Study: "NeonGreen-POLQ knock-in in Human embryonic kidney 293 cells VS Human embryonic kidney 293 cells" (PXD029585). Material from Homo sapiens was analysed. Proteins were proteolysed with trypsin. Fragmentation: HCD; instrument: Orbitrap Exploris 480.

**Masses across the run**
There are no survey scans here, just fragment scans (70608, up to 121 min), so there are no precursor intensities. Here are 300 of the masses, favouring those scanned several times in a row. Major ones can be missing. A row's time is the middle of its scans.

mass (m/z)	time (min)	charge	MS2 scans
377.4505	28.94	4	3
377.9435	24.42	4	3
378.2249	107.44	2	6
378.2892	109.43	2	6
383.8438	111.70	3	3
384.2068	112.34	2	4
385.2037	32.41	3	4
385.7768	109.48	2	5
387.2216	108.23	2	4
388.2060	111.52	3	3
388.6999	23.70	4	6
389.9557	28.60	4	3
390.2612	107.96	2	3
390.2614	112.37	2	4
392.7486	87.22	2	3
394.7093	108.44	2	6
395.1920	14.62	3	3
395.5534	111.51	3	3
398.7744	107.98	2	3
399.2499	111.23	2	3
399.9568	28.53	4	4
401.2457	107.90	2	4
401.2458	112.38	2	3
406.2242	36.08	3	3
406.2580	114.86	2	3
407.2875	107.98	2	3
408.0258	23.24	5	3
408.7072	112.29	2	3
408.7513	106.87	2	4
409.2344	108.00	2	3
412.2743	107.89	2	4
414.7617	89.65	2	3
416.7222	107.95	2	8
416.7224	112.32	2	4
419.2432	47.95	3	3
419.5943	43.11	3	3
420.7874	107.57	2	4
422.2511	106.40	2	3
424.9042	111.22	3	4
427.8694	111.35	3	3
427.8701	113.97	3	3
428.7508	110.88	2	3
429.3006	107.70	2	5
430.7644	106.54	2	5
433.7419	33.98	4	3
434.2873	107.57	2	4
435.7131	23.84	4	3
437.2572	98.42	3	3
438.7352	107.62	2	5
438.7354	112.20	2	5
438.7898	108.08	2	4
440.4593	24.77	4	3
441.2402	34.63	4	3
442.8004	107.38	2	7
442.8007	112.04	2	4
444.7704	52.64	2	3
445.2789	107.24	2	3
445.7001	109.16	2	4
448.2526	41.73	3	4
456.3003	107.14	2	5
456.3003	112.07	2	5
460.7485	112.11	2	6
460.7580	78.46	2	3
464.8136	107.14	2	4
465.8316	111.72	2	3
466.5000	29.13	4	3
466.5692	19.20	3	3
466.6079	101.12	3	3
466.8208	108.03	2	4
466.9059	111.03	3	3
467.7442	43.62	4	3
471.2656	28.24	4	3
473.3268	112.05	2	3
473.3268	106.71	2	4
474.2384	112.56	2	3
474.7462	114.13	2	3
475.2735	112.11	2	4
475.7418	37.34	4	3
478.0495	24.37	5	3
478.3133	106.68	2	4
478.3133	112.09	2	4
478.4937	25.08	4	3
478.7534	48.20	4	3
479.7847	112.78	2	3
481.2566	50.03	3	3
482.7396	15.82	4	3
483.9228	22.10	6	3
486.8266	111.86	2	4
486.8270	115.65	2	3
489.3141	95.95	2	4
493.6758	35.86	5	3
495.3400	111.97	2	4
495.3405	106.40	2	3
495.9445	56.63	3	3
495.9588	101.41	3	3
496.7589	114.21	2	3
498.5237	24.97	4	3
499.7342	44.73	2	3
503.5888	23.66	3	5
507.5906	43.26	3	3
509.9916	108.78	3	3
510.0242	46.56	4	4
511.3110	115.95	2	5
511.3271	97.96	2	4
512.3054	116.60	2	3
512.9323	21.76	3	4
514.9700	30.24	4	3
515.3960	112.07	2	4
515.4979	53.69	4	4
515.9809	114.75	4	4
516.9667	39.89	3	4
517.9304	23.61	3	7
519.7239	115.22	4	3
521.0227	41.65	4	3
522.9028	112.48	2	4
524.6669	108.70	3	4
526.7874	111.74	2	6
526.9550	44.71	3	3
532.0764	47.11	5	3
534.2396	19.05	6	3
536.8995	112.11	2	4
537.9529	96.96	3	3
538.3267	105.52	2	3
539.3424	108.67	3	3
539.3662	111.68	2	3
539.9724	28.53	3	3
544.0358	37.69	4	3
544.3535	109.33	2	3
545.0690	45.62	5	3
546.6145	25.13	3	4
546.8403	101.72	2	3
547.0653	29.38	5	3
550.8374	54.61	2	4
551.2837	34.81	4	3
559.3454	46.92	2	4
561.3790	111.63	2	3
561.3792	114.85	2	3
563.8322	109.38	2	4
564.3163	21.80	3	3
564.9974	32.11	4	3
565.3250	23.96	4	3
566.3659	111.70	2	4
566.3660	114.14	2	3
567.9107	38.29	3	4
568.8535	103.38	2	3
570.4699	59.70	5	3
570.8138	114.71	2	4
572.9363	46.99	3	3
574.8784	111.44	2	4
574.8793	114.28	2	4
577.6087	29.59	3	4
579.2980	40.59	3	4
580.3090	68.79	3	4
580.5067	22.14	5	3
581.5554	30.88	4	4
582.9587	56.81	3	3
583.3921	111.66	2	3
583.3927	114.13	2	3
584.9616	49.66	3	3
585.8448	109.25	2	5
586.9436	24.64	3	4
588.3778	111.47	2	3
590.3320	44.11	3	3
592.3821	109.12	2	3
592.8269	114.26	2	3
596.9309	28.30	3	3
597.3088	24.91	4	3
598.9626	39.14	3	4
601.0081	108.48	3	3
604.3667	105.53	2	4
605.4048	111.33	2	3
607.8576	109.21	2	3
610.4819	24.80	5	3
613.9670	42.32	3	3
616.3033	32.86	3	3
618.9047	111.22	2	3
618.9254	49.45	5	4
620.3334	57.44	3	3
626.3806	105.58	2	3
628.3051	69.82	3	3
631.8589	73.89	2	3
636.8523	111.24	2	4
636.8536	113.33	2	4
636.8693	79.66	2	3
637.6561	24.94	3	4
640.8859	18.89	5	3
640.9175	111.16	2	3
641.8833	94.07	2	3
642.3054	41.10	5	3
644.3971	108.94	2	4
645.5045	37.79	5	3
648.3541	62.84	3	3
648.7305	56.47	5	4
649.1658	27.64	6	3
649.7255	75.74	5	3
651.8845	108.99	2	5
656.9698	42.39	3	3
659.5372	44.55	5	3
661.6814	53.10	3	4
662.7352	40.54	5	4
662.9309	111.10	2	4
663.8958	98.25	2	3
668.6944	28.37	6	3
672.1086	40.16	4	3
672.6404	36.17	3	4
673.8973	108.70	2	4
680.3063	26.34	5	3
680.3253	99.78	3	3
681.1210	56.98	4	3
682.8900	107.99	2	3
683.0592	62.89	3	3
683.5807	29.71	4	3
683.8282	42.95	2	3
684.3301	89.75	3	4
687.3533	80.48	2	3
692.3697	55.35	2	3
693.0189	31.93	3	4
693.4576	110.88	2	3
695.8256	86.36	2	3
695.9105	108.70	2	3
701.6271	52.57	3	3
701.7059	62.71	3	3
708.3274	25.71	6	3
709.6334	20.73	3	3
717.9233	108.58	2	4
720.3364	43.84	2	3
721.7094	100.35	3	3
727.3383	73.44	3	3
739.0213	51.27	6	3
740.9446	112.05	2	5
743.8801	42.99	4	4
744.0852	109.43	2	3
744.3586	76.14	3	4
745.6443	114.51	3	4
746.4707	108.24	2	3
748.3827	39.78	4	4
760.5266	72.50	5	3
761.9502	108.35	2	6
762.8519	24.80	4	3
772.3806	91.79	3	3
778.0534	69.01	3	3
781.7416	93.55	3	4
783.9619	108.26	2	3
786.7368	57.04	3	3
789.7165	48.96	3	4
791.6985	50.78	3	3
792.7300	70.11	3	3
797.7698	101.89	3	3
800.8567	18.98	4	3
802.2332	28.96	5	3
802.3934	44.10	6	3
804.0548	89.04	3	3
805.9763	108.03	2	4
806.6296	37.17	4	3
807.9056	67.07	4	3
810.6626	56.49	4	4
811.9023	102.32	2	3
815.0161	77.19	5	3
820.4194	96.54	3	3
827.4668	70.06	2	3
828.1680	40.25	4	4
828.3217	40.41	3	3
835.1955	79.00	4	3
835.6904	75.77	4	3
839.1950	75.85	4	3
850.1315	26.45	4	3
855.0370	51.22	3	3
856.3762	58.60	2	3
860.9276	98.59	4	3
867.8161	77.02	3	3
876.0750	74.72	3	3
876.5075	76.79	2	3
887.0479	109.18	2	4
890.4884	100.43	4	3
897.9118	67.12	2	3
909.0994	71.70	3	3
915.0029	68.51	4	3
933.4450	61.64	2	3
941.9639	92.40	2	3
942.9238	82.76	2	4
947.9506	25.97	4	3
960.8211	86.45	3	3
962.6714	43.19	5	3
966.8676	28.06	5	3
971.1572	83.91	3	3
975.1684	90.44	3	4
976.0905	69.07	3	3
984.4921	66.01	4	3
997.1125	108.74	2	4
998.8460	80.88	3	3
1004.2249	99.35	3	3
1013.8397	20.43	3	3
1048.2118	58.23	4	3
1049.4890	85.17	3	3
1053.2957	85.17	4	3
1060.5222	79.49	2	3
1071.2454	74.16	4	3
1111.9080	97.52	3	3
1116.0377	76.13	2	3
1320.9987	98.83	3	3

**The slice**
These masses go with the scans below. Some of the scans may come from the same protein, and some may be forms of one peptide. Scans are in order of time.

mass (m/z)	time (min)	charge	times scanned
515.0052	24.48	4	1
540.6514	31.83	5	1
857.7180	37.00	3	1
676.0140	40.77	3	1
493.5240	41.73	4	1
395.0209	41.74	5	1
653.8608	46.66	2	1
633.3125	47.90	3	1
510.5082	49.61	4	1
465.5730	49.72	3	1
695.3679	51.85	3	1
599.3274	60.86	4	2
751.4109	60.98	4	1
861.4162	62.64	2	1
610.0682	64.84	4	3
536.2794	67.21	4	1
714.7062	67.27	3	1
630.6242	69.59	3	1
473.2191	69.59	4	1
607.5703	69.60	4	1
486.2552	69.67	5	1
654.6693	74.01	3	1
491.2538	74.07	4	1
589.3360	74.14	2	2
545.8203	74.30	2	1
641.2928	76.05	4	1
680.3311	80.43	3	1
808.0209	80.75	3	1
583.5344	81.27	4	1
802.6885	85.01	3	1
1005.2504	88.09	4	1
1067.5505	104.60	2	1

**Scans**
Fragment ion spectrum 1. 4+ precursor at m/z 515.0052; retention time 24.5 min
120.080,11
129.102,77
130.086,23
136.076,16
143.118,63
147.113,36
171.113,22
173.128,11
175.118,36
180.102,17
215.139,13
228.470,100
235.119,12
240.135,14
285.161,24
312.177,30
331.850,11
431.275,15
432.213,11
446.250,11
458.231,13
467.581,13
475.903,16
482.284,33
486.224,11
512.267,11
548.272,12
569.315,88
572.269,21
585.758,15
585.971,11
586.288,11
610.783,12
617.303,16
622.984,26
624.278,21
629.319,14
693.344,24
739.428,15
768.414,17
Interpreted peaks: 175.12 -> y1+, 285.16 -> y5++, 312.18 -> y2+, 482.28 -> y4+, 569.32 -> y5+, 624.28 -> b12++, 739.43 -> y7+
Plausible peptides: {"REAEKSEDSSGAAGLSGLHR": "probable"}
From: Protein polybromo-1 (PBRM1, Q86U86)

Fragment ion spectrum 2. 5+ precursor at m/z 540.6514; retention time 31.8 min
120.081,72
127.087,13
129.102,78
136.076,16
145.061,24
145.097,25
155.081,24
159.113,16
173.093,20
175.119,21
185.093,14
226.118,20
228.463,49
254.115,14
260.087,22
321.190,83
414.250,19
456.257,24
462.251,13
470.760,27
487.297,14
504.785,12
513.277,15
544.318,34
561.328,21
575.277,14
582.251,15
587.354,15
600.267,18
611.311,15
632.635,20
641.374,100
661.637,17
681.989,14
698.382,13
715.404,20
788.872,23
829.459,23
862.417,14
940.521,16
Interpreted peaks: 120.08 -> imm F, 129.10 -> y1-H2O+, 145.06 -> internal-SG, 145.10 -> a2+, 155.08 -> b2-H2O+, 173.09 -> b2+, 185.09 -> internal-SP, 260.09 -> internal-SGD, 321.19 -> y6++, 456.26 -> y9-NH3++, 487.30 -> y4+, 544.32 -> y5+, 575.28 -> y16+++, 600.27 -> b7-H2O+, 632.64 -> y18+++, 641.37 -> y6+, 661.64 -> y19+++, 788.87 -> y15++, 829.46 -> y8+, 862.42 -> y16++
Plausible peptides: {"ATSPSSSVSGDFDDGHHSVSTPGPSRK": "probable"}
From: Protein polybromo-1 (PBRM1, Q86U86)

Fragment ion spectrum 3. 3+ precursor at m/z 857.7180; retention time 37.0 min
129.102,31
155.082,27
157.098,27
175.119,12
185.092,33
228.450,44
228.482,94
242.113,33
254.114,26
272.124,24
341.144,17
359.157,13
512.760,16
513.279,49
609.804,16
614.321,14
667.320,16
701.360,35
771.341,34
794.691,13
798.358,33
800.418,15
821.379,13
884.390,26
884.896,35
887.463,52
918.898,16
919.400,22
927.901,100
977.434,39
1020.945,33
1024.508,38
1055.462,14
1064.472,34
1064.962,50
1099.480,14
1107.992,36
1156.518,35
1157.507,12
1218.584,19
Relative to scan 2, this peptide measures about 128.09 Da lighter. Shifted by that mass, divided by the ion's charge: scan 2's y6+ to 513.28 (y5+ here), y8+ to 701.36 (y7+ here), y16++ to 798.36 (y15++ here).
Interpreted peaks: 155.08 -> b2-H2O+, 157.10 -> internal-SP-CO, 175.12 -> y1+, 185.09 -> internal-SP, 242.11 -> b3-H2O+, 254.11 -> internal-SPS-H2O, 272.12 -> internal-SPS, 359.16 -> internal-SPSS, 512.76 -> y10++, 513.28 -> y5+, 609.80 -> y12++, 614.32 -> y6+, 667.32 -> y13++, 701.36 -> y7+, 771.34 -> y23+++, 798.36 -> y15++, 800.42 -> y8+, 884.39 -> y17++, 884.90 -> y17++ M+1, 887.46 -> y9+, 918.90 -> y18-H2O++, 919.40 -> y18-NH3++, 927.90 -> y18++, 977.43 -> y19++, 1020.95 -> y20++, 1024.51 -> y10+, 1055.46 -> y21-H2O++, 1064.47 -> y21++, 1099.48 -> y22-NH3++, 1107.99 -> y22++, 1156.52 -> y23++, 1218.58 -> y12+
Plausible peptides: {"ATSPSSSVSGDFDDGHHSVSTPGPSR": "secure"}
From: Protein polybromo-1 (PBRM1, Q86U86)

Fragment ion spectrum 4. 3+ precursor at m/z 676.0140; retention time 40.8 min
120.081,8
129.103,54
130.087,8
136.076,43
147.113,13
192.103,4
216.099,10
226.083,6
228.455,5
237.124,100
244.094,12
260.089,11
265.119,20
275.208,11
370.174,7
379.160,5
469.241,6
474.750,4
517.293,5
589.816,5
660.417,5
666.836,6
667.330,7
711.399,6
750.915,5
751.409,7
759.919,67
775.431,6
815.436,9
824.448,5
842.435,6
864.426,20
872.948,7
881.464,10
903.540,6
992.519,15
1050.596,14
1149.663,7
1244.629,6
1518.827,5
Interpreted peaks: 120.08 -> imm F, 129.10 -> y1-H2O+, 130.09 -> y1-NH3+, 136.08 -> imm Y, 147.11 -> y1+, 216.10 -> internal-SQ, 226.08 -> internal-NE-H2O, 237.12 -> a2+, 244.09 -> internal-NE, 265.12 -> b2+, 275.21 -> y2+, 370.17 -> internal-PGSQ, 379.16 -> b3+, 469.24 -> internal-PGSQV, 517.29 -> y9-NH3++, 660.42 -> y6+, 711.40 -> y13++, 750.92 -> y14-H2O++, 751.41 -> y14-NH3++, 759.92 -> y14++, 775.43 -> y7+, 815.44 -> y15-H2O++, 824.45 -> y15++, 872.95 -> y16-NH3++, 881.46 -> y16++, 903.54 -> y8+, 1050.60 -> y9+, 1149.66 -> y10+, 1518.83 -> y14+
Plausible peptides: {"TYNEPGSQVFKDANSIKK": "secure"}
From: Protein polybromo-1 (PBRM1, Q86U86)

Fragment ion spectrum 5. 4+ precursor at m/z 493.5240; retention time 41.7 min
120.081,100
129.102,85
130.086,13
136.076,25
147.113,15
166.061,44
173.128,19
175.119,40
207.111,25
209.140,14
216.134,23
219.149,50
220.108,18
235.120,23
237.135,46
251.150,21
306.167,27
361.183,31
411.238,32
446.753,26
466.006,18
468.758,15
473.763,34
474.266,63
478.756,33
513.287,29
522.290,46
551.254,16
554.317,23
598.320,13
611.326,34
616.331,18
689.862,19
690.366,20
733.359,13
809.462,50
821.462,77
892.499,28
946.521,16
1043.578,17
Interpreted peaks: 175.12 -> y1+, 209.14 -> a2+, 237.14 -> b2+, 306.17 -> y5++, 361.18 -> y3+, 411.24 -> y7++, 446.75 -> y8++, 468.76 -> y17++++, 474.27 -> y4+, 551.25 -> b5+, 554.32 -> y10++, 611.33 -> y5+, 733.36 -> b7-H2O+, 821.46 -> y7+, 892.50 -> y8+
Plausible peptides: {"VHQEGLSLSKAPIHLGER": "secure"}
From: Zinc finger protein 623 (ZNF623, O75123)

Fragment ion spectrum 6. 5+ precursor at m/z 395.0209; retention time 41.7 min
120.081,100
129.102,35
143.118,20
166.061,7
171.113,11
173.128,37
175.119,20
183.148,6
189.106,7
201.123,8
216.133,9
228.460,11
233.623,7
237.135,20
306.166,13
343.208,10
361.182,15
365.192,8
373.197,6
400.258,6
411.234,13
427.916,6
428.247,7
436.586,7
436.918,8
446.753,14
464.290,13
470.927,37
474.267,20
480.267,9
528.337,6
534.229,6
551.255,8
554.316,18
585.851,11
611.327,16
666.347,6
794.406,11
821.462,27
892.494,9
The same neutral mass as scan 5, in a different charge state and at about the same time. Shared peaks include scan 5's y4+, y5+, y5++, y7+, y7++, y8+, y8++ and y10++.
Interpreted peaks: 175.12 -> y1+, 237.14 -> b2+, 306.17 -> y5++, 361.18 -> y3+, 365.19 -> b3+, 411.23 -> y7++, 436.59 -> y12+++, 436.92 -> y12+++ M+1, 446.75 -> y8++, 474.27 -> y4+, 534.23 -> b5-NH3+, 551.26 -> b5+, 554.32 -> y10++, 611.33 -> y5+, 821.46 -> y7+, 892.49 -> y8+
Plausible peptides: {"VHQEGLSLSKAPIHLGER": "secure"}
From: Zinc finger protein 623 (ZNF623, O75123)

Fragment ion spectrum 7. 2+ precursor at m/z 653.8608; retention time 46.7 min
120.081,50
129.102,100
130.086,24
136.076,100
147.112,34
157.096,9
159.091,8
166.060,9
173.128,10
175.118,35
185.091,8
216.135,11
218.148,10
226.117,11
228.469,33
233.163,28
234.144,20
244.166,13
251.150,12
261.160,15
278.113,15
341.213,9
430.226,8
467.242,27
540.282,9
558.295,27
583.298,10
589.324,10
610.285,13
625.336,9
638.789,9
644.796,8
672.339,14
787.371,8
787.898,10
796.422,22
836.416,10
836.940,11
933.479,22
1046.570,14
Interpreted peaks: 120.08 -> imm F, 129.10 -> y1-H2O+, 130.09 -> y1-NH3+, 136.08 -> imm Y, 147.11 -> y1+, 216.14 -> y2-H2O+, 233.16 -> a2+, 234.14 -> y2+, 251.15 -> internal-IH, 261.16 -> b2+, 467.24 -> y8++, 796.42 -> y7+, 933.48 -> y8+, 1046.57 -> y9+
Plausible peptides: {"FIIHNVYSVSK": "secure"}
From: DEP domain-containing protein 1B (DEPDC1B, Q8WUY9)

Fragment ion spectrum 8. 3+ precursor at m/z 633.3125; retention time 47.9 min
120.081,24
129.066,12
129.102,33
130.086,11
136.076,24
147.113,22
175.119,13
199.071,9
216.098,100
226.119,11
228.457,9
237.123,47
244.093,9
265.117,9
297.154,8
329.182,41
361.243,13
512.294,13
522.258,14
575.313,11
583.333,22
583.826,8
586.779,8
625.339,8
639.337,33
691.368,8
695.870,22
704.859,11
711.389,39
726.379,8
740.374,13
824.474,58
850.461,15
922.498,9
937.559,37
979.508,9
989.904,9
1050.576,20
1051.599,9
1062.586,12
Relative to scan 4, the neutral mass is about 128.10 Da lighter. Recurring here: that scan's b2+ and y1+. Moved by the same mass, divided by the ion's charge: that scan's y9+ to 922.50 (y8+ here), y14++ to 695.87 (y13++ here).
Interpreted peaks: 120.08 -> imm F, 129.10 -> y1-H2O+, 130.09 -> y1-NH3+, 136.08 -> imm Y, 147.11 -> y1+, 237.12 -> a2+, 265.12 -> b2+, 575.31 -> y10++, 695.87 -> y13++, 922.50 -> y8+
Plausible peptides: {"TYNEPGSQVFKDANSIK": "probable"}
From: Protein polybromo-1 (PBRM1, Q86U86)
Probably co-isolated: TNLLLQAHLSR [z=2] - 175.12 -> y1+, 216.10 -> b2+, 329.18 -> b3+, 512.29 -> y4+, 583.33 -> y5+, 711.39 -> y6+, 824.47 -> y7+, 937.56 -> y8+

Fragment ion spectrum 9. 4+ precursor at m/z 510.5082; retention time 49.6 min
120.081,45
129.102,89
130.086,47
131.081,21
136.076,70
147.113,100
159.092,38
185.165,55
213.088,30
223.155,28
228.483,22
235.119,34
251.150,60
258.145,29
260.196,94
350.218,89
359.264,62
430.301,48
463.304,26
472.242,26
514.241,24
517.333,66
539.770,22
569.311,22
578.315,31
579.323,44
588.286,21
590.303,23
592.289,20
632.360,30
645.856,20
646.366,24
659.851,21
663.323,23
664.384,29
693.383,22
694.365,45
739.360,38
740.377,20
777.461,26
Interpreted peaks: 120.08 -> imm F, 136.08 -> imm Y, 159.09 -> imm W, 590.30 -> b5+, 663.32 -> y5+
Plausible peptides: {"ATRFNLETEWKNNYPR": "uncertain"}
From: Dynamin-like GTPase OPA1, mitochondrial (OPA1, O60313), if the peptide is right

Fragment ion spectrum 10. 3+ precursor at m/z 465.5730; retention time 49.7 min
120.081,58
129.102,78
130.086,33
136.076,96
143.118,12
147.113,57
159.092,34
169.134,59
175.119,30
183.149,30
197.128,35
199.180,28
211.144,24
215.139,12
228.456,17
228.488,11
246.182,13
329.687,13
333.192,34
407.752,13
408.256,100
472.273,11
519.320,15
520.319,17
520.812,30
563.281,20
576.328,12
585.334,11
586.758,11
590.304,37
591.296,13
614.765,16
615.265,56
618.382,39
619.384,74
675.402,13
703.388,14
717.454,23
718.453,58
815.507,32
Interpreted peaks: 120.08 -> imm F, 129.10 -> y1-H2O+, 130.09 -> y1-NH3+, 147.11 -> y1+, 159.09 -> imm W, 333.19 -> y2+, 563.28 -> y4+, 590.30 -> b5+, 703.39 -> b6+
Plausible peptides: {"ATRFNLETEWK": "secure"}
From: Dynamin-like GTPase OPA1, mitochondrial (OPA1, O60313)

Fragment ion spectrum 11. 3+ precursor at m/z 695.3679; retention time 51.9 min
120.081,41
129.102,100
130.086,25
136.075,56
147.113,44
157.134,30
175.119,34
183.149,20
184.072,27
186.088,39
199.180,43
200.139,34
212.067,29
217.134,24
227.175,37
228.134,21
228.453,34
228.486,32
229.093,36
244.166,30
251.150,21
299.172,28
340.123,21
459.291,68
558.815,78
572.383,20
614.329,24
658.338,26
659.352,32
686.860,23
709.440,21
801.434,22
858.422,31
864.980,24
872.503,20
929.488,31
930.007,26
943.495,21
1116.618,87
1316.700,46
Interpreted peaks: 120.08 -> imm F, 129.10 -> y1-H2O+, 130.09 -> y1-NH3+, 136.08 -> imm Y, 147.11 -> y1+, 186.09 -> internal-QG, 199.18 -> internal-LI-CO, 212.07 -> b2-NH3+, 227.18 -> internal-LI, 229.09 -> b2+, 251.15 -> internal-HL, 299.17 -> internal-GQL, 340.12 -> b3-NH3+, 459.29 -> y4+, 558.82 -> y9++, 572.38 -> y5+, 614.33 -> y10-H2O++, 658.34 -> internal-PFYHL, 709.44 -> y6+, 872.50 -> y7+, 1116.62 -> y9+, 1316.70 -> y11+
Plausible peptides: {"NNQGQLIAEPFYHLPSKK": "probable"}
From: Protein polybromo-1 (PBRM1, Q86U86)

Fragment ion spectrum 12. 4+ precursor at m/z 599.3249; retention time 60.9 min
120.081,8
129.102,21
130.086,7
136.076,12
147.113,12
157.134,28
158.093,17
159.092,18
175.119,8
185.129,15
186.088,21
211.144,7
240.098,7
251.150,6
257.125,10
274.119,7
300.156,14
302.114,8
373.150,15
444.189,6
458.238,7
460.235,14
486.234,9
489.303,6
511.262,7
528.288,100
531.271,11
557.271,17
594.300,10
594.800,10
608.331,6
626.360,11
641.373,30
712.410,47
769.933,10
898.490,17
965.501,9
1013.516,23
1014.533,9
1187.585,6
Interpreted peaks: 129.10 -> y1-H2O+, 130.09 -> y1-NH3+, 147.11 -> y1+, 458.24 -> b8++, 489.30 -> y4+, 626.36 -> y5+
Plausible peptides: {"VSDKEKIDQLQEELLHTQLK": "uncertain"}
From: Dynamin-like GTPase OPA1, mitochondrial (OPA1, O60313), if the peptide is right

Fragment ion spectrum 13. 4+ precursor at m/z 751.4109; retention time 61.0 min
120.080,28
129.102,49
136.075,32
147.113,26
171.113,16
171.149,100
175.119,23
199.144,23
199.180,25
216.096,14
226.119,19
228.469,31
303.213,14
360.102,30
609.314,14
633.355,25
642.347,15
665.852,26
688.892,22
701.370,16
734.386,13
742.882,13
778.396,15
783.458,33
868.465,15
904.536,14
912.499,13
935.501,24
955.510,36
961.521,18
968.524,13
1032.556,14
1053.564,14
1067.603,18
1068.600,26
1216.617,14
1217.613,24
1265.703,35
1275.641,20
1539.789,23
Interpreted peaks: 120.08 -> imm F, 129.10 -> y1-H2O+, 136.08 -> imm Y, 147.11 -> y1+, 171.15 -> a2+, 199.14 -> b2+, 360.10 -> internal-DDE, 633.36 -> y11++, 783.46 -> y7+, 912.50 -> y8+, 935.50 -> y23+++, 968.52 -> y24+++, 1265.70 -> y11+
Plausible peptides: {"VVDDEIYYFRKPIVPQKEPSPLLEK": "probable"}
From: Protein polybromo-1 (PBRM1, Q86U86)

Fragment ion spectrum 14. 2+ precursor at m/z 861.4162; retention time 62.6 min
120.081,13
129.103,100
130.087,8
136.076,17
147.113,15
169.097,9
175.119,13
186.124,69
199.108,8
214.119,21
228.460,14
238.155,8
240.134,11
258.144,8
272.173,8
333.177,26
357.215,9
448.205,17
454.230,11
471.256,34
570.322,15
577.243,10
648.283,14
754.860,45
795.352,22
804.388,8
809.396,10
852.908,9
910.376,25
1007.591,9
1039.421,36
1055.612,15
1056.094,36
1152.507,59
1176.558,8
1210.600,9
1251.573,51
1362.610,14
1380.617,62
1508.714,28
Interpreted peaks: 120.08 -> imm F, 129.10 -> y1-H2O+, 130.09 -> y1-NH3+, 147.11 -> y1+, 186.12 -> a2+, 214.12 -> b2+, 258.14 -> y2-H2O+, 333.18 -> y3+, 357.22 -> internal-VKE, 448.21 -> y4+, 454.23 -> b4-NH3+, 471.26 -> b4+, 570.32 -> b5+, 577.24 -> y5+, 648.28 -> y6+, 754.86 -> y13++, 795.35 -> y7+, 804.39 -> y14++, 852.91 -> precursor-NH3++, 910.38 -> y8+, 1039.42 -> y9+, 1152.51 -> y10+, 1251.57 -> y11+, 1362.61 -> y12-H2O+, 1380.62 -> y12+, 1508.71 -> y13+
Plausible peptides: {"NVKEVLEDFAEDGEK": "secure"}
From: Dynamin-like GTPase OPA1, mitochondrial (OPA1, O60313)

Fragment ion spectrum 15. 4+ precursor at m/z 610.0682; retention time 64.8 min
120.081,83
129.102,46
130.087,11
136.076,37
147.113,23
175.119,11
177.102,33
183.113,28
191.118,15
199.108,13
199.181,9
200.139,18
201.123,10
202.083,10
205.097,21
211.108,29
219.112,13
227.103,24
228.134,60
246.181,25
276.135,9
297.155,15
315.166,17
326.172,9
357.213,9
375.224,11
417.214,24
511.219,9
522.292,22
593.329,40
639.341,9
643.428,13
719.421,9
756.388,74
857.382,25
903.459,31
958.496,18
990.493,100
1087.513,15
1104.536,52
Interpreted peaks: no assignments
Plausible peptides: unknown
Seems to contain ions of: INSFYAFEVK [z=2] - 147.11 -> y1+, 228.13 -> b2+, 246.18 -> y2+, 315.17 -> b3+, 375.22 -> y3+, 522.29 -> y4+, 593.33 -> y5+, 756.39 -> y6+, 903.46 -> y7+, 990.49 -> y8+, 1104.54 -> y9+

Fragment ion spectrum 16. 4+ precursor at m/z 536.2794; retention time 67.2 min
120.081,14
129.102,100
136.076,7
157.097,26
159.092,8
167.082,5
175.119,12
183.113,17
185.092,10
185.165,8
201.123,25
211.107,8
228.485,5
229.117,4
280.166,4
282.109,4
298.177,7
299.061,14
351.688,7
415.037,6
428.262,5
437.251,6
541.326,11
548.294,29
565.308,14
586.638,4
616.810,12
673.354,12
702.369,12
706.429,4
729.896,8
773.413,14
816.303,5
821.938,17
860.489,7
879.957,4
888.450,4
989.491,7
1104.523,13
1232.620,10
Interpreted peaks: 129.10 -> a2+, 136.08 -> imm Y, 157.10 -> b2+, 159.09 -> imm W, 167.08 -> internal-PS-H2O, 175.12 -> y1+, 183.11 -> internal-SL-H2O, 185.09 -> internal-PS, 201.12 -> internal-SL, 211.11 -> internal-VE-H2O, 229.12 -> internal-VE, 280.17 -> internal-PSL-H2O, 298.18 -> internal-PSL, 351.69 -> y5++, 437.25 -> y3+, 548.29 -> y13+++, 565.31 -> y4+, 586.64 -> y14+++, 616.81 -> y9++, 673.35 -> y10++, 702.37 -> y5+, 729.90 -> y11++, 773.41 -> y12++, 821.94 -> y13++, 888.45 -> y6+, 989.49 -> y7+, 1104.52 -> y8+, 1232.62 -> y9+
Plausible peptides: {"GVEVDPSLIKDTWHQVYR": "secure"}
From: Dynamin-like GTPase OPA1, mitochondrial (OPA1, O60313)

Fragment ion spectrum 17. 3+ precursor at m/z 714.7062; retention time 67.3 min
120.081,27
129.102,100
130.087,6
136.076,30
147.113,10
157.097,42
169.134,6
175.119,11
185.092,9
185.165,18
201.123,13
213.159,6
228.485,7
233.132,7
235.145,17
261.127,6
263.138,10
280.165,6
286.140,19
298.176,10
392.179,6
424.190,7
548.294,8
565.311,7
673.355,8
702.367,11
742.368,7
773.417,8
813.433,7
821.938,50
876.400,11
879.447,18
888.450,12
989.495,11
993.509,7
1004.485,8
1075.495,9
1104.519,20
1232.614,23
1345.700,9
The same neutral mass as scan 16, at another charge and at about the same time. The peaks in common include that scan's y5+, y6+, y7+, y8+, y9+, y10++, y12++ and y13++.
Interpreted peaks: 129.10 -> a2+, 136.08 -> imm Y, 157.10 -> b2+, 175.12 -> y1+, 185.09 -> internal-PS, 201.12 -> internal-SL, 235.15 -> internal-VY-CO, 263.14 -> internal-VY, 280.17 -> internal-PSL-H2O, 286.14 -> b3+, 298.18 -> internal-PSL, 565.31 -> y4+, 673.36 -> y10++, 702.37 -> y5+, 773.42 -> y12++, 813.43 -> y13-NH3++, 821.94 -> y13++, 879.45 -> y14++, 888.45 -> y6+, 989.50 -> y7+, 993.51 -> y16++, 1104.52 -> y8+, 1232.61 -> y9+, 1345.70 -> y10+
Plausible peptides: {"GVEVDPSLIKDTWHQVYR": "secure"}
From: Dynamin-like GTPase OPA1, mitochondrial (OPA1, O60313)

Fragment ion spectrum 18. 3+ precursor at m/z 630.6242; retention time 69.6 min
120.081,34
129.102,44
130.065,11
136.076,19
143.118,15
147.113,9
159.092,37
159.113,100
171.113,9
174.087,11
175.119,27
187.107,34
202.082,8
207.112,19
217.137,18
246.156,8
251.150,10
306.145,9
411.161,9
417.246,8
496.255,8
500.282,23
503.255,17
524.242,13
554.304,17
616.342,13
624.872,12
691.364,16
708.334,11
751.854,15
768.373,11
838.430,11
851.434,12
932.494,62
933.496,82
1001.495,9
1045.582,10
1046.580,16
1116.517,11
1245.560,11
Interpreted peaks: 120.08 -> imm F, 136.08 -> imm Y, 159.09 -> imm W, 174.09 -> a2+, 175.12 -> y1+, 202.08 -> b2+, 417.25 -> y3+, 554.30 -> y4+, 691.36 -> y5+, 708.33 -> y11++, 751.85 -> y12++, 838.43 -> y6+, 1001.50 -> y7+, 1116.52 -> y8+, 1245.56 -> y9+
Plausible peptides: {"NSWSGIEDYFHHLER": "secure"}
From: Protein Aster-A (GRAMD1A, Q96CP6)

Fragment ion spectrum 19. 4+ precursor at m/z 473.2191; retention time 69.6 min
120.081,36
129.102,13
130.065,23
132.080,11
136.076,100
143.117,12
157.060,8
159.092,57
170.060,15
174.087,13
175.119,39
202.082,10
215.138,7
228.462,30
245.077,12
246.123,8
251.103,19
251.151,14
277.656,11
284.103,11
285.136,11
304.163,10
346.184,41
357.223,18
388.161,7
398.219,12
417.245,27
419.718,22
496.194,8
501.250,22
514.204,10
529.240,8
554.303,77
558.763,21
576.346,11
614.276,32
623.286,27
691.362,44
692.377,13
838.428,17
Same neutral mass as scan 18, at another charge and at about the same time. Shared peaks include scan 18's b2+, y1+, y3+, y4+, y5+ and y6+.
Interpreted peaks: 120.08 -> imm F, 136.08 -> imm Y, 159.09 -> imm W, 174.09 -> a2+, 175.12 -> y1+, 202.08 -> b2+, 245.08 -> internal-ED, 251.15 -> internal-HL, 277.66 -> y4++, 285.14 -> internal-FH, 304.16 -> y2+, 346.18 -> y5++, 388.16 -> b3+, 417.25 -> y3+, 419.72 -> y6++, 501.25 -> y7++, 514.20 -> b5-H2O+, 554.30 -> y4+, 558.76 -> y8++, 614.28 -> y9-H2O++, 623.29 -> y9++, 691.36 -> y5+, 838.43 -> y6+
Plausible peptides: {"NSWSGIEDYFHHLER": "secure"}
From: Protein Aster-A (GRAMD1A, Q96CP6)

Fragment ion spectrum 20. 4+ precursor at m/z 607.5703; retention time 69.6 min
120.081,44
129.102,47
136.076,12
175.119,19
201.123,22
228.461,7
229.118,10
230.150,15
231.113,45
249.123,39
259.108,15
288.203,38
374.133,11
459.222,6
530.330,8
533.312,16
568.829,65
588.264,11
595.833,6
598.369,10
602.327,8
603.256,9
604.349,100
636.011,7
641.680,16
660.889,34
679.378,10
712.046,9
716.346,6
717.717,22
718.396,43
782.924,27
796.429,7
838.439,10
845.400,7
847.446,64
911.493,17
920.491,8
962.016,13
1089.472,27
Interpreted peaks: 120.08 -> imm F, 175.12 -> y1+, 201.12 -> internal-DL-CO, 229.12 -> internal-DL, 230.15 -> internal-TK, 249.12 -> a2+, 259.11 -> b2-H2O+, 288.20 -> y2+, 374.13 -> b3-H2O+, 530.33 -> y4+, 533.31 -> y8++, 568.83 -> y9++, 588.26 -> b5-H2O+, 595.83 -> y10-NH3++, 604.35 -> y10++, 641.68 -> y16+++, 660.89 -> y11++, 679.38 -> y17+++, 717.72 -> y18+++, 718.40 -> y12++, 782.92 -> y13++, 796.43 -> y6+, 838.44 -> y14-H2O++, 845.40 -> b7-H2O+, 847.45 -> y14++, 911.49 -> y15++, 962.02 -> y16++, 1089.47 -> b9-H2O+
Plausible peptides: {"EFDLTKEEDLAALRHEIELR": "secure"}
From: Dynamin-like GTPase OPA1, mitochondrial (OPA1, O60313)

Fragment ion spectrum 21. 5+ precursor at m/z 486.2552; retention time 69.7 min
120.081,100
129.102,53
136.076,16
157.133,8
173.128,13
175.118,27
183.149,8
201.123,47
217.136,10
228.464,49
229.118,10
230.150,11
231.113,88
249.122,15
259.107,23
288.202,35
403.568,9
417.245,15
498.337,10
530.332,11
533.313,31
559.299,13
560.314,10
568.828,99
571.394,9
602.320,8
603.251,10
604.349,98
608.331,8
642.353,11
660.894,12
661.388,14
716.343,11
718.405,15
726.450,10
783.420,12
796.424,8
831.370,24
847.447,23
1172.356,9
Same neutral mass as scan 20, at another charge and at about the same time. Shared peaks include that scan's y4+, y6+, y8++, y9++, y10++, y11++, y12++ and y14++.
Interpreted peaks: 120.08 -> imm F, 175.12 -> y1+, 201.12 -> internal-DL-CO, 229.12 -> internal-DL, 230.15 -> internal-TK, 249.12 -> a2+, 259.11 -> b2-H2O+, 288.20 -> y2+, 417.25 -> y3+, 530.33 -> y4+, 533.31 -> y8++, 560.31 -> y9-NH3++, 568.83 -> y9++, 604.35 -> y10++, 642.35 -> y5-NH3+, 660.89 -> y11++, 718.41 -> y12++, 796.42 -> y6+, 847.45 -> y14++
Plausible peptides: {"EFDLTKEEDLAALRHEIELR": "secure"}
From: Dynamin-like GTPase OPA1, mitochondrial (OPA1, O60313)

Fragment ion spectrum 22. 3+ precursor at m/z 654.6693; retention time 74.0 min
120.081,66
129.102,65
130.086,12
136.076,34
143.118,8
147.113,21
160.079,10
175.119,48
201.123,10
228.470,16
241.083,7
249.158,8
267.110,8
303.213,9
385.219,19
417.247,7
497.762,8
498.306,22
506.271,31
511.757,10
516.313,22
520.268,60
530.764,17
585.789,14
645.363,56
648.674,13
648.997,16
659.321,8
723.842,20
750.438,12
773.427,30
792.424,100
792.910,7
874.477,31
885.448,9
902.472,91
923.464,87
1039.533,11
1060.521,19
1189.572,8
Interpreted peaks: 120.08 -> imm F, 175.12 -> y1+, 267.11 -> internal-EH, 385.22 -> b3+, 417.25 -> y3+, 498.31 -> b4+, 511.76 -> b8-NH3++, 516.31 -> y4+, 520.27 -> b8++, 530.76 -> y8++, 585.79 -> b9++, 649.00 -> precursor-NH3+++, 659.32 -> b10++, 723.84 -> b11++, 773.43 -> b6+, 792.42 -> y6+, 874.48 -> a7+, 885.45 -> b7-NH3+, 902.47 -> b7+, 923.46 -> y7+, 1039.53 -> b8+, 1060.52 -> y8+, 1189.57 -> y9+
Plausible peptides: {"RLDLFQEHMFEVLER": "secure"}
From: Protein polybromo-1 (PBRM1, Q86U86)

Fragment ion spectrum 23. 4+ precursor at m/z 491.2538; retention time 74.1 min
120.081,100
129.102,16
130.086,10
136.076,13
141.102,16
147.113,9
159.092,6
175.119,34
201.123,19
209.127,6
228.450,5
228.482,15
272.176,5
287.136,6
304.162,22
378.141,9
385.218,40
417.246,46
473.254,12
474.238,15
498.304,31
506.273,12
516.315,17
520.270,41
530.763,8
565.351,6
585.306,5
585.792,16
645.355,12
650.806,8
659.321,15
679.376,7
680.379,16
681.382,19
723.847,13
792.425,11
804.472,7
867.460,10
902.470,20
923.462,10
Same neutral mass as scan 22, at another charge and at about the same time. Recurring here: that scan's b10++, b11++, y1+, y3+, y4+, y6+, y7+ and y8++.
Interpreted peaks: 120.08 -> imm F, 175.12 -> y1+, 209.13 -> y3++, 287.14 -> y2-NH3+, 304.16 -> y2+, 385.22 -> b3+, 417.25 -> y3+, 498.30 -> b4+, 516.32 -> y4+, 520.27 -> b8++, 530.76 -> y8++, 585.79 -> b9++, 645.36 -> y5+, 650.81 -> b10-NH3++, 659.32 -> b10++, 723.85 -> b11++, 792.43 -> y6+, 902.47 -> b7+, 923.46 -> y7+
Plausible peptides: {"RLDLFQEHMFEVLER": "secure"}
From: Protein polybromo-1 (PBRM1, Q86U86)

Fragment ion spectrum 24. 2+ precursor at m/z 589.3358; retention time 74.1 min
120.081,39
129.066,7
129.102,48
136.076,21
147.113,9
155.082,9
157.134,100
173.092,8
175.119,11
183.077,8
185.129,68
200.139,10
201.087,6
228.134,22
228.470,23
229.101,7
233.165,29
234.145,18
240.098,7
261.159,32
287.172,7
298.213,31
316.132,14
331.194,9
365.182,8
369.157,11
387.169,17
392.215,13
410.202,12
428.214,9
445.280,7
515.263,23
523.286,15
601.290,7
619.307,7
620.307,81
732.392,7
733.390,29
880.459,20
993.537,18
Interpreted peaks: 120.08 -> imm F, 157.13 -> a2+, 185.13 -> b2+, 200.14 -> internal-AK, 229.10 -> internal-PM, 233.17 -> internal-LF-CO, 234.15 -> y2+, 261.16 -> internal-LF, 287.17 -> y3-H2O+, 298.21 -> b3+, 316.13 -> internal-PMS, 387.17 -> internal-PMSA, 392.22 -> y4+, 445.28 -> b4+, 515.26 -> internal-PMSAK, 620.31 -> y6+, 733.39 -> y7+, 880.46 -> y8+, 993.54 -> y9+
Plausible peptides: {"AILFLPMSAKS": "secure"}
From: Fibroblast growth factor 2 (FGF2, P09038)

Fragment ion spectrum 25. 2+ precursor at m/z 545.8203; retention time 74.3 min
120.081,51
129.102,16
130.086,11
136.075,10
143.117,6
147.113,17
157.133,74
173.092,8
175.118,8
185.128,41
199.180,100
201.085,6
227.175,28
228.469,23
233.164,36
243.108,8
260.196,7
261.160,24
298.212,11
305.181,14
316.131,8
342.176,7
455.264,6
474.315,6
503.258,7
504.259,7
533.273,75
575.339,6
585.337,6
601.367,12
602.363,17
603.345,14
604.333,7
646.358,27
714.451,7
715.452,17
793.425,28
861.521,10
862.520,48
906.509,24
Against scan 24, the neutral mass is about 87.03 Da lighter. Shared peaks include that scan's b2+ and b3+. Moved by the same mass: scan 24's y2+ to 147.11 (y1+ here), y4+ to 305.18 (y3+ here), y6+ to 533.27 (y5+ here), y7+ to 646.36 (y6+ here), y8+ to 793.43 (y7+ here).
Interpreted peaks: 120.08 -> imm F, 129.10 -> y1-H2O+, 130.09 -> y1-NH3+, 147.11 -> y1+, 157.13 -> a2+, 185.13 -> b2+, 199.18 -> internal-IL-CO, 227.18 -> internal-IL, 233.16 -> internal-LF-CO, 261.16 -> internal-LF, 298.21 -> b3+, 305.18 -> y3+, 316.13 -> internal-PMS, 533.27 -> y5+, 646.36 -> y6+, 793.43 -> y7+, 906.51 -> y8+
Plausible peptides: {"AILFLPMSAK": "secure"}
From: Fibroblast growth factor 2 (FGF2, P09038)

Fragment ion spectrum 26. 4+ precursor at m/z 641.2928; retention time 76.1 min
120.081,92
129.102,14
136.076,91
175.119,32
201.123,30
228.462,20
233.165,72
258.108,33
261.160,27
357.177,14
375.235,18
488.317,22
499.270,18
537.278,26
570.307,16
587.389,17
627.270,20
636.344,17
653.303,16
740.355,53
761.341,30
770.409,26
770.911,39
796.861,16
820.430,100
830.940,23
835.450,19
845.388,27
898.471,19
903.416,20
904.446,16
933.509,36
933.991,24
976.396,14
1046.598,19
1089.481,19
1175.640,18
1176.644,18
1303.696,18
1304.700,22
Interpreted peaks: 120.08 -> imm F, 136.08 -> imm Y, 175.12 -> y1+, 627.27 -> b5-H2O+, 653.30 -> y10++, 740.36 -> b6-H2O+, 761.34 -> y12++, 796.86 -> y13++, 845.39 -> y14++
Plausible peptides: {"GHYWTIDPASEFMFEEGSFRR": "probable"}
From: Forkhead box protein F2 (FOXF2, Q12947) (or a close relative)
Probably co-isolated: LFADAVQELLPQYKER [z=3] - 261.16 -> b2+, 820.43 -> y6+, 933.51 -> y7+, 1046.60 -> y8+, 1175.64 -> y9+, 1303.70 -> y10+

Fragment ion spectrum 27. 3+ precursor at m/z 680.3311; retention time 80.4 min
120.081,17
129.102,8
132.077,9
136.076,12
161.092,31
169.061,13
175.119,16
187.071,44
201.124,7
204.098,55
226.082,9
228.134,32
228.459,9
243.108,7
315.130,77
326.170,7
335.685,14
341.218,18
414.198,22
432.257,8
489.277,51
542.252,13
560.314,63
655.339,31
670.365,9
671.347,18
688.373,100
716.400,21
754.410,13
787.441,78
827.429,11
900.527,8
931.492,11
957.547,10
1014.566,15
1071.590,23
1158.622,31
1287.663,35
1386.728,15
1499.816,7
Interpreted peaks: 129.10 -> y1-H2O+, 136.08 -> imm Y, 226.08 -> b2-NH3+, 243.11 -> b2+, 716.40 -> y6+, 827.43 -> y7-NH3+, 931.49 -> y8+
Plausible peptides: {"NQPDYYEVVSQPIDLMK": "uncertain"}
From: Protein polybromo-1 (PBRM1, Q86U86), if the peptide is right

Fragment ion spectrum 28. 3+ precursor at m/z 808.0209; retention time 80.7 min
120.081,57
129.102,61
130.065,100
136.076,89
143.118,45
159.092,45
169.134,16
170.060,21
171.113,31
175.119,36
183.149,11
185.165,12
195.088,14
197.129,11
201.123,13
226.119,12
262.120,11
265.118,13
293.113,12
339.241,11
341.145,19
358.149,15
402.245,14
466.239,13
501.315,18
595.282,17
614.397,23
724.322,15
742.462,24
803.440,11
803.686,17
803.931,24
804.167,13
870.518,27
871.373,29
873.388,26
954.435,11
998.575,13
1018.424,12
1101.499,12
Interpreted peaks: 120.08 -> imm F, 136.08 -> imm Y, 159.09 -> imm W, 175.12 -> y1+, 195.09 -> b2+, 358.15 -> b3+, 466.24 -> y4+, 595.28 -> y5+, 724.32 -> y6+, 873.39 -> b7+, 1018.42 -> y8+, 1101.50 -> y9-CH4SO+
Plausible peptides: {"GHYWTIDPASEFM[Oxidation]FEEGSFR": "probable"}
From: Forkhead box protein F2 (FOXF2, Q12947) (or a close relative)

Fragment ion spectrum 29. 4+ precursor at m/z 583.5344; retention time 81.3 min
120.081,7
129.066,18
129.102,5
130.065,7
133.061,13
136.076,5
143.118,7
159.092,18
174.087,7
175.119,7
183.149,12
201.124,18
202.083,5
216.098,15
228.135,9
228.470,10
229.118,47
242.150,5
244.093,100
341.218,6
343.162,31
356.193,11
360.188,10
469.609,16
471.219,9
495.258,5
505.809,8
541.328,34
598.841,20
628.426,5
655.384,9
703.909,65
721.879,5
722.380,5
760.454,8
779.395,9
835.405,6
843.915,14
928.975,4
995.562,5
Compared with scan 18, this peptide measures about 441.26 Da heavier. Shared peaks include that scan's b2+. Shifted by that mass, divided by the ion's charge: scan 18's y4+ to 995.56 (y8+ here), y11++ to 928.98 (y15++ here).
Interpreted peaks: 120.08 -> imm F, 129.10 -> y1-H2O+, 136.08 -> imm Y, 159.09 -> imm W, 174.09 -> a2+, 201.12 -> y2-NH3+, 202.08 -> b2+, 721.88 -> y11++, 722.38 -> y11++ M+1, 779.40 -> y12++, 835.41 -> y13-NH3++, 843.92 -> y13++, 928.98 -> y15++, 995.56 -> y8+
Plausible peptides: {"NSWSGIEDYFHHLERELAK": "probable"}
From: Protein Aster-A (GRAMD1A, Q96CP6)

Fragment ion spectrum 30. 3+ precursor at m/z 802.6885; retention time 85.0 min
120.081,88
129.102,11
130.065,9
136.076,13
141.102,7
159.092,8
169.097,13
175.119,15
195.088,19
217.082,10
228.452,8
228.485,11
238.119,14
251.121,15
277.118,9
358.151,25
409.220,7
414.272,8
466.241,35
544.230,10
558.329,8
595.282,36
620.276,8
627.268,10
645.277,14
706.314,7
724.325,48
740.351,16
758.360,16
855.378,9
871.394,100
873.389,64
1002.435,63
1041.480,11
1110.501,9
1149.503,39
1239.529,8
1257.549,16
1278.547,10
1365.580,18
Compared with scan 28, the neutral mass is about 16.00 Da lighter. Shared peaks include scan 28's b2+, b3+, b7+, y1+, y4+, y5+ and y6+. Moved by the same mass: scan 28's y8+ to 1002.44.
Interpreted peaks: 120.08 -> imm F, 136.08 -> imm Y, 141.10 -> internal-PA-CO, 159.09 -> imm W, 169.10 -> internal-PA, 175.12 -> y1+, 195.09 -> b2+, 217.08 -> internal-SE, 277.12 -> internal-EF, 358.15 -> b3+, 409.22 -> y3+, 466.24 -> y4+, 544.23 -> b4+, 595.28 -> y5+, 620.28 -> b11-H2O++, 627.27 -> b5-H2O+, 645.28 -> b5+, 706.31 -> y6-H2O+, 724.33 -> y6+, 740.35 -> b6-H2O+, 758.36 -> b6+, 855.38 -> b7-H2O+, 871.39 -> y7+, 873.39 -> b7+, 1002.44 -> y8+, 1041.48 -> b9+, 1110.50 -> b10-H2O+, 1149.50 -> y9+, 1257.55 -> b11+, 1278.55 -> y10+, 1365.58 -> y11+
Plausible peptides: {"GHYWTIDPASEFMFEEGSFR": "secure"}
From: Forkhead box protein F2 (FOXF2, Q12947) (or a close relative)

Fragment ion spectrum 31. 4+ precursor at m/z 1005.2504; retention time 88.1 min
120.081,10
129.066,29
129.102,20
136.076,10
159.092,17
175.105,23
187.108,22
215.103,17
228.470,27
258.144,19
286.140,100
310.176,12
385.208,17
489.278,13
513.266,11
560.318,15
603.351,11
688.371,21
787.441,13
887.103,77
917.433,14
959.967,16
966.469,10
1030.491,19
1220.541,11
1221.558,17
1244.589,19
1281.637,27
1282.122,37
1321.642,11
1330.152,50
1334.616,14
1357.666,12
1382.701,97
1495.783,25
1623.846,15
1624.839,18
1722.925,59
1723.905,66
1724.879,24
Interpreted peaks: 120.08 -> imm F, 129.10 -> y1-H2O+, 136.08 -> imm Y, 159.09 -> imm W, 187.11 -> a2+, 215.10 -> b2+, 310.18 -> y2+, 603.35 -> b5+, 887.10 -> y23+++, 1244.59 -> b10+, 1281.64 -> y22++, 1321.64 -> y23-NH3++, 1330.15 -> y23++, 1357.67 -> b11+
Plausible peptides: {"DVIKFPEWNDLPPGTSQENIPVRPVVMNSEMWYK selected as M+2": "uncertain"}
From: DEP domain-containing protein 1B (DEPDC1B, Q8WUY9), if the peptide is right

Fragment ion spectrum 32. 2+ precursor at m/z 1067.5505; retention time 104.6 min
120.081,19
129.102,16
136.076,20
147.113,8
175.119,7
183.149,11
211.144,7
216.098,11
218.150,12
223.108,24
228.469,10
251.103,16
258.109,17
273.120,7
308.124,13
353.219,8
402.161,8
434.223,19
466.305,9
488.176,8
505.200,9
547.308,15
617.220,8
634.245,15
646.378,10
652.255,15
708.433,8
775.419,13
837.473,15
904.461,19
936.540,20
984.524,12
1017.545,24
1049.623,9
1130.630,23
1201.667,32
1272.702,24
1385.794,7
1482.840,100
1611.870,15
Interpreted peaks: 129.10 -> y1-H2O+, 136.08 -> imm Y, 147.11 -> y1+, 183.15 -> internal-PL-CO, 211.14 -> internal-PL, 216.10 -> internal-SQ, 218.15 -> y2+, 223.11 -> a2+, 251.10 -> b2+, 258.11 -> internal-QE, 273.12 -> internal-GSQ, 308.12 -> b3+, 353.22 -> internal-PLAA, 402.16 -> internal-GSQE, 434.22 -> y4+, 466.31 -> internal-PLAAL, 505.20 -> b5-H2O+, 547.31 -> y5+, 634.25 -> b6-H2O+, 646.38 -> y6+, 652.26 -> b6+, 775.42 -> y7+, 904.46 -> y8+, 1017.55 -> y9+, 1130.63 -> y10+, 1201.67 -> y11+, 1272.70 -> y12+, 1385.79 -> y13+, 1482.84 -> y14+, 1611.87 -> y15+
Plausible peptides: {"SYGSQEPLAALLEEVITDAK": "secure"}
From: DEP domain-containing protein 1B (DEPDC1B, Q8WUY9)

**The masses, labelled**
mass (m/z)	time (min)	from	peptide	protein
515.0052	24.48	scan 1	REAEKSEDSSGAAGLSGLHR	PBRM1
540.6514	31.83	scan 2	ATSPSSSVSGDFDDGHHSVSTPGPSRK	PBRM1
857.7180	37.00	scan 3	ATSPSSSVSGDFDDGHHSVSTPGPSR	PBRM1
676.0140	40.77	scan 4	TYNEPGSQVFKDANSIKK	PBRM1
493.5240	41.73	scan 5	VHQEGLSLSKAPIHLGER	ZNF623
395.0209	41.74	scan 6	VHQEGLSLSKAPIHLGER	ZNF623
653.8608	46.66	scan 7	FIIHNVYSVSK	DEPDC1B
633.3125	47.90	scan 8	TYNEPGSQVFKDANSIK	PBRM1
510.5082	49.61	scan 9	ATRFNLETEWKNNYPR (uncertain)	OPA1, if the peptide is right
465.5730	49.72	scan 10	ATRFNLETEWK	OPA1
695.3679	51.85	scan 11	NNQGQLIAEPFYHLPSKK	PBRM1
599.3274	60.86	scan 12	VSDKEKIDQLQEELLHTQLK (uncertain)	OPA1, if the peptide is right
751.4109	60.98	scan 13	VVDDEIYYFRKPIVPQKEPSPLLEK	PBRM1
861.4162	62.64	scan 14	NVKEVLEDFAEDGEK	OPA1
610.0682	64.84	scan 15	unassigned	-
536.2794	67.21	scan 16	GVEVDPSLIKDTWHQVYR	OPA1
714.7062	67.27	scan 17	GVEVDPSLIKDTWHQVYR	OPA1
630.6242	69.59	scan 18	NSWSGIEDYFHHLER	GRAMD1A
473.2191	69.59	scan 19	NSWSGIEDYFHHLER	GRAMD1A
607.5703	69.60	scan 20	EFDLTKEEDLAALRHEIELR	OPA1
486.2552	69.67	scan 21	EFDLTKEEDLAALRHEIELR	OPA1
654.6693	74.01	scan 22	RLDLFQEHMFEVLER	PBRM1
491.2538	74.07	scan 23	RLDLFQEHMFEVLER	PBRM1
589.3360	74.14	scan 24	AILFLPMSAKS	FGF2
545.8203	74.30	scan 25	AILFLPMSAK	FGF2
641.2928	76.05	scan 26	GHYWTIDPASEFMFEEGSFRR	FOXF2 (or a close relative)
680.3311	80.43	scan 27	NQPDYYEVVSQPIDLMK (uncertain)	PBRM1, if the peptide is right
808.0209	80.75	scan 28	GHYWTIDPASEFM[Oxidation]FEEGSFR	FOXF2 (or a close relative)
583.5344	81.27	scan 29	NSWSGIEDYFHHLERELAK	GRAMD1A
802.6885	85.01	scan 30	GHYWTIDPASEFMFEEGSFR	FOXF2 (or a close relative)
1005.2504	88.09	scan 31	DVIKFPEWNDLPPGTSQENIPVRPVVMNSEMWYK selected as M+2 (uncertain)	DEPDC1B, if the peptide is right
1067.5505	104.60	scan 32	SYGSQEPLAALLEEVITDAK	DEPDC1B

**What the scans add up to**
- Scans 1, 2, 3, 4, 8, 11, 13, 22 and 23: 8 peptides of Protein polybromo-1 (PBRM1, Q86U86). These scans cover residues 8-34, 261-278, 398-415, 836-850, 926-945 and 1283-1307 of its 1689 residues. Scan 27 may belong here too.
- Scans 7 and 32: 2 peptides of DEP domain-containing protein 1B (DEPDC1B, Q8WUY9). These scans cover residues 216-226 and 445-464 of its 529 residues. Scan 31 may belong here too.
- Scans 10, 14, 16, 17, 20 and 21: 4 peptides of Dynamin-like GTPase OPA1, mitochondrial (OPA1, O60313). These scans cover residues 347-366, 569-579, 825-842 and 909-923 of its 960 residues. Scans 9 and 12 may belong here too.
- Scans 18, 19 and 29: 2 peptides of Protein Aster-A (GRAMD1A, Q96CP6). These scans cover residues 514-532 of its 724 residues.
- Scans 24 and 25: 2 peptides of Fibroblast growth factor 2 (FGF2, P09038). These scans cover residues 278-288 of its 288 residues.
- Scans 26, 28 and 30: 2 peptides of Forkhead box protein F2 (FOXF2, Q12947). These scans cover residues 171-191 of its 444 residues. Each could also come from a close relative.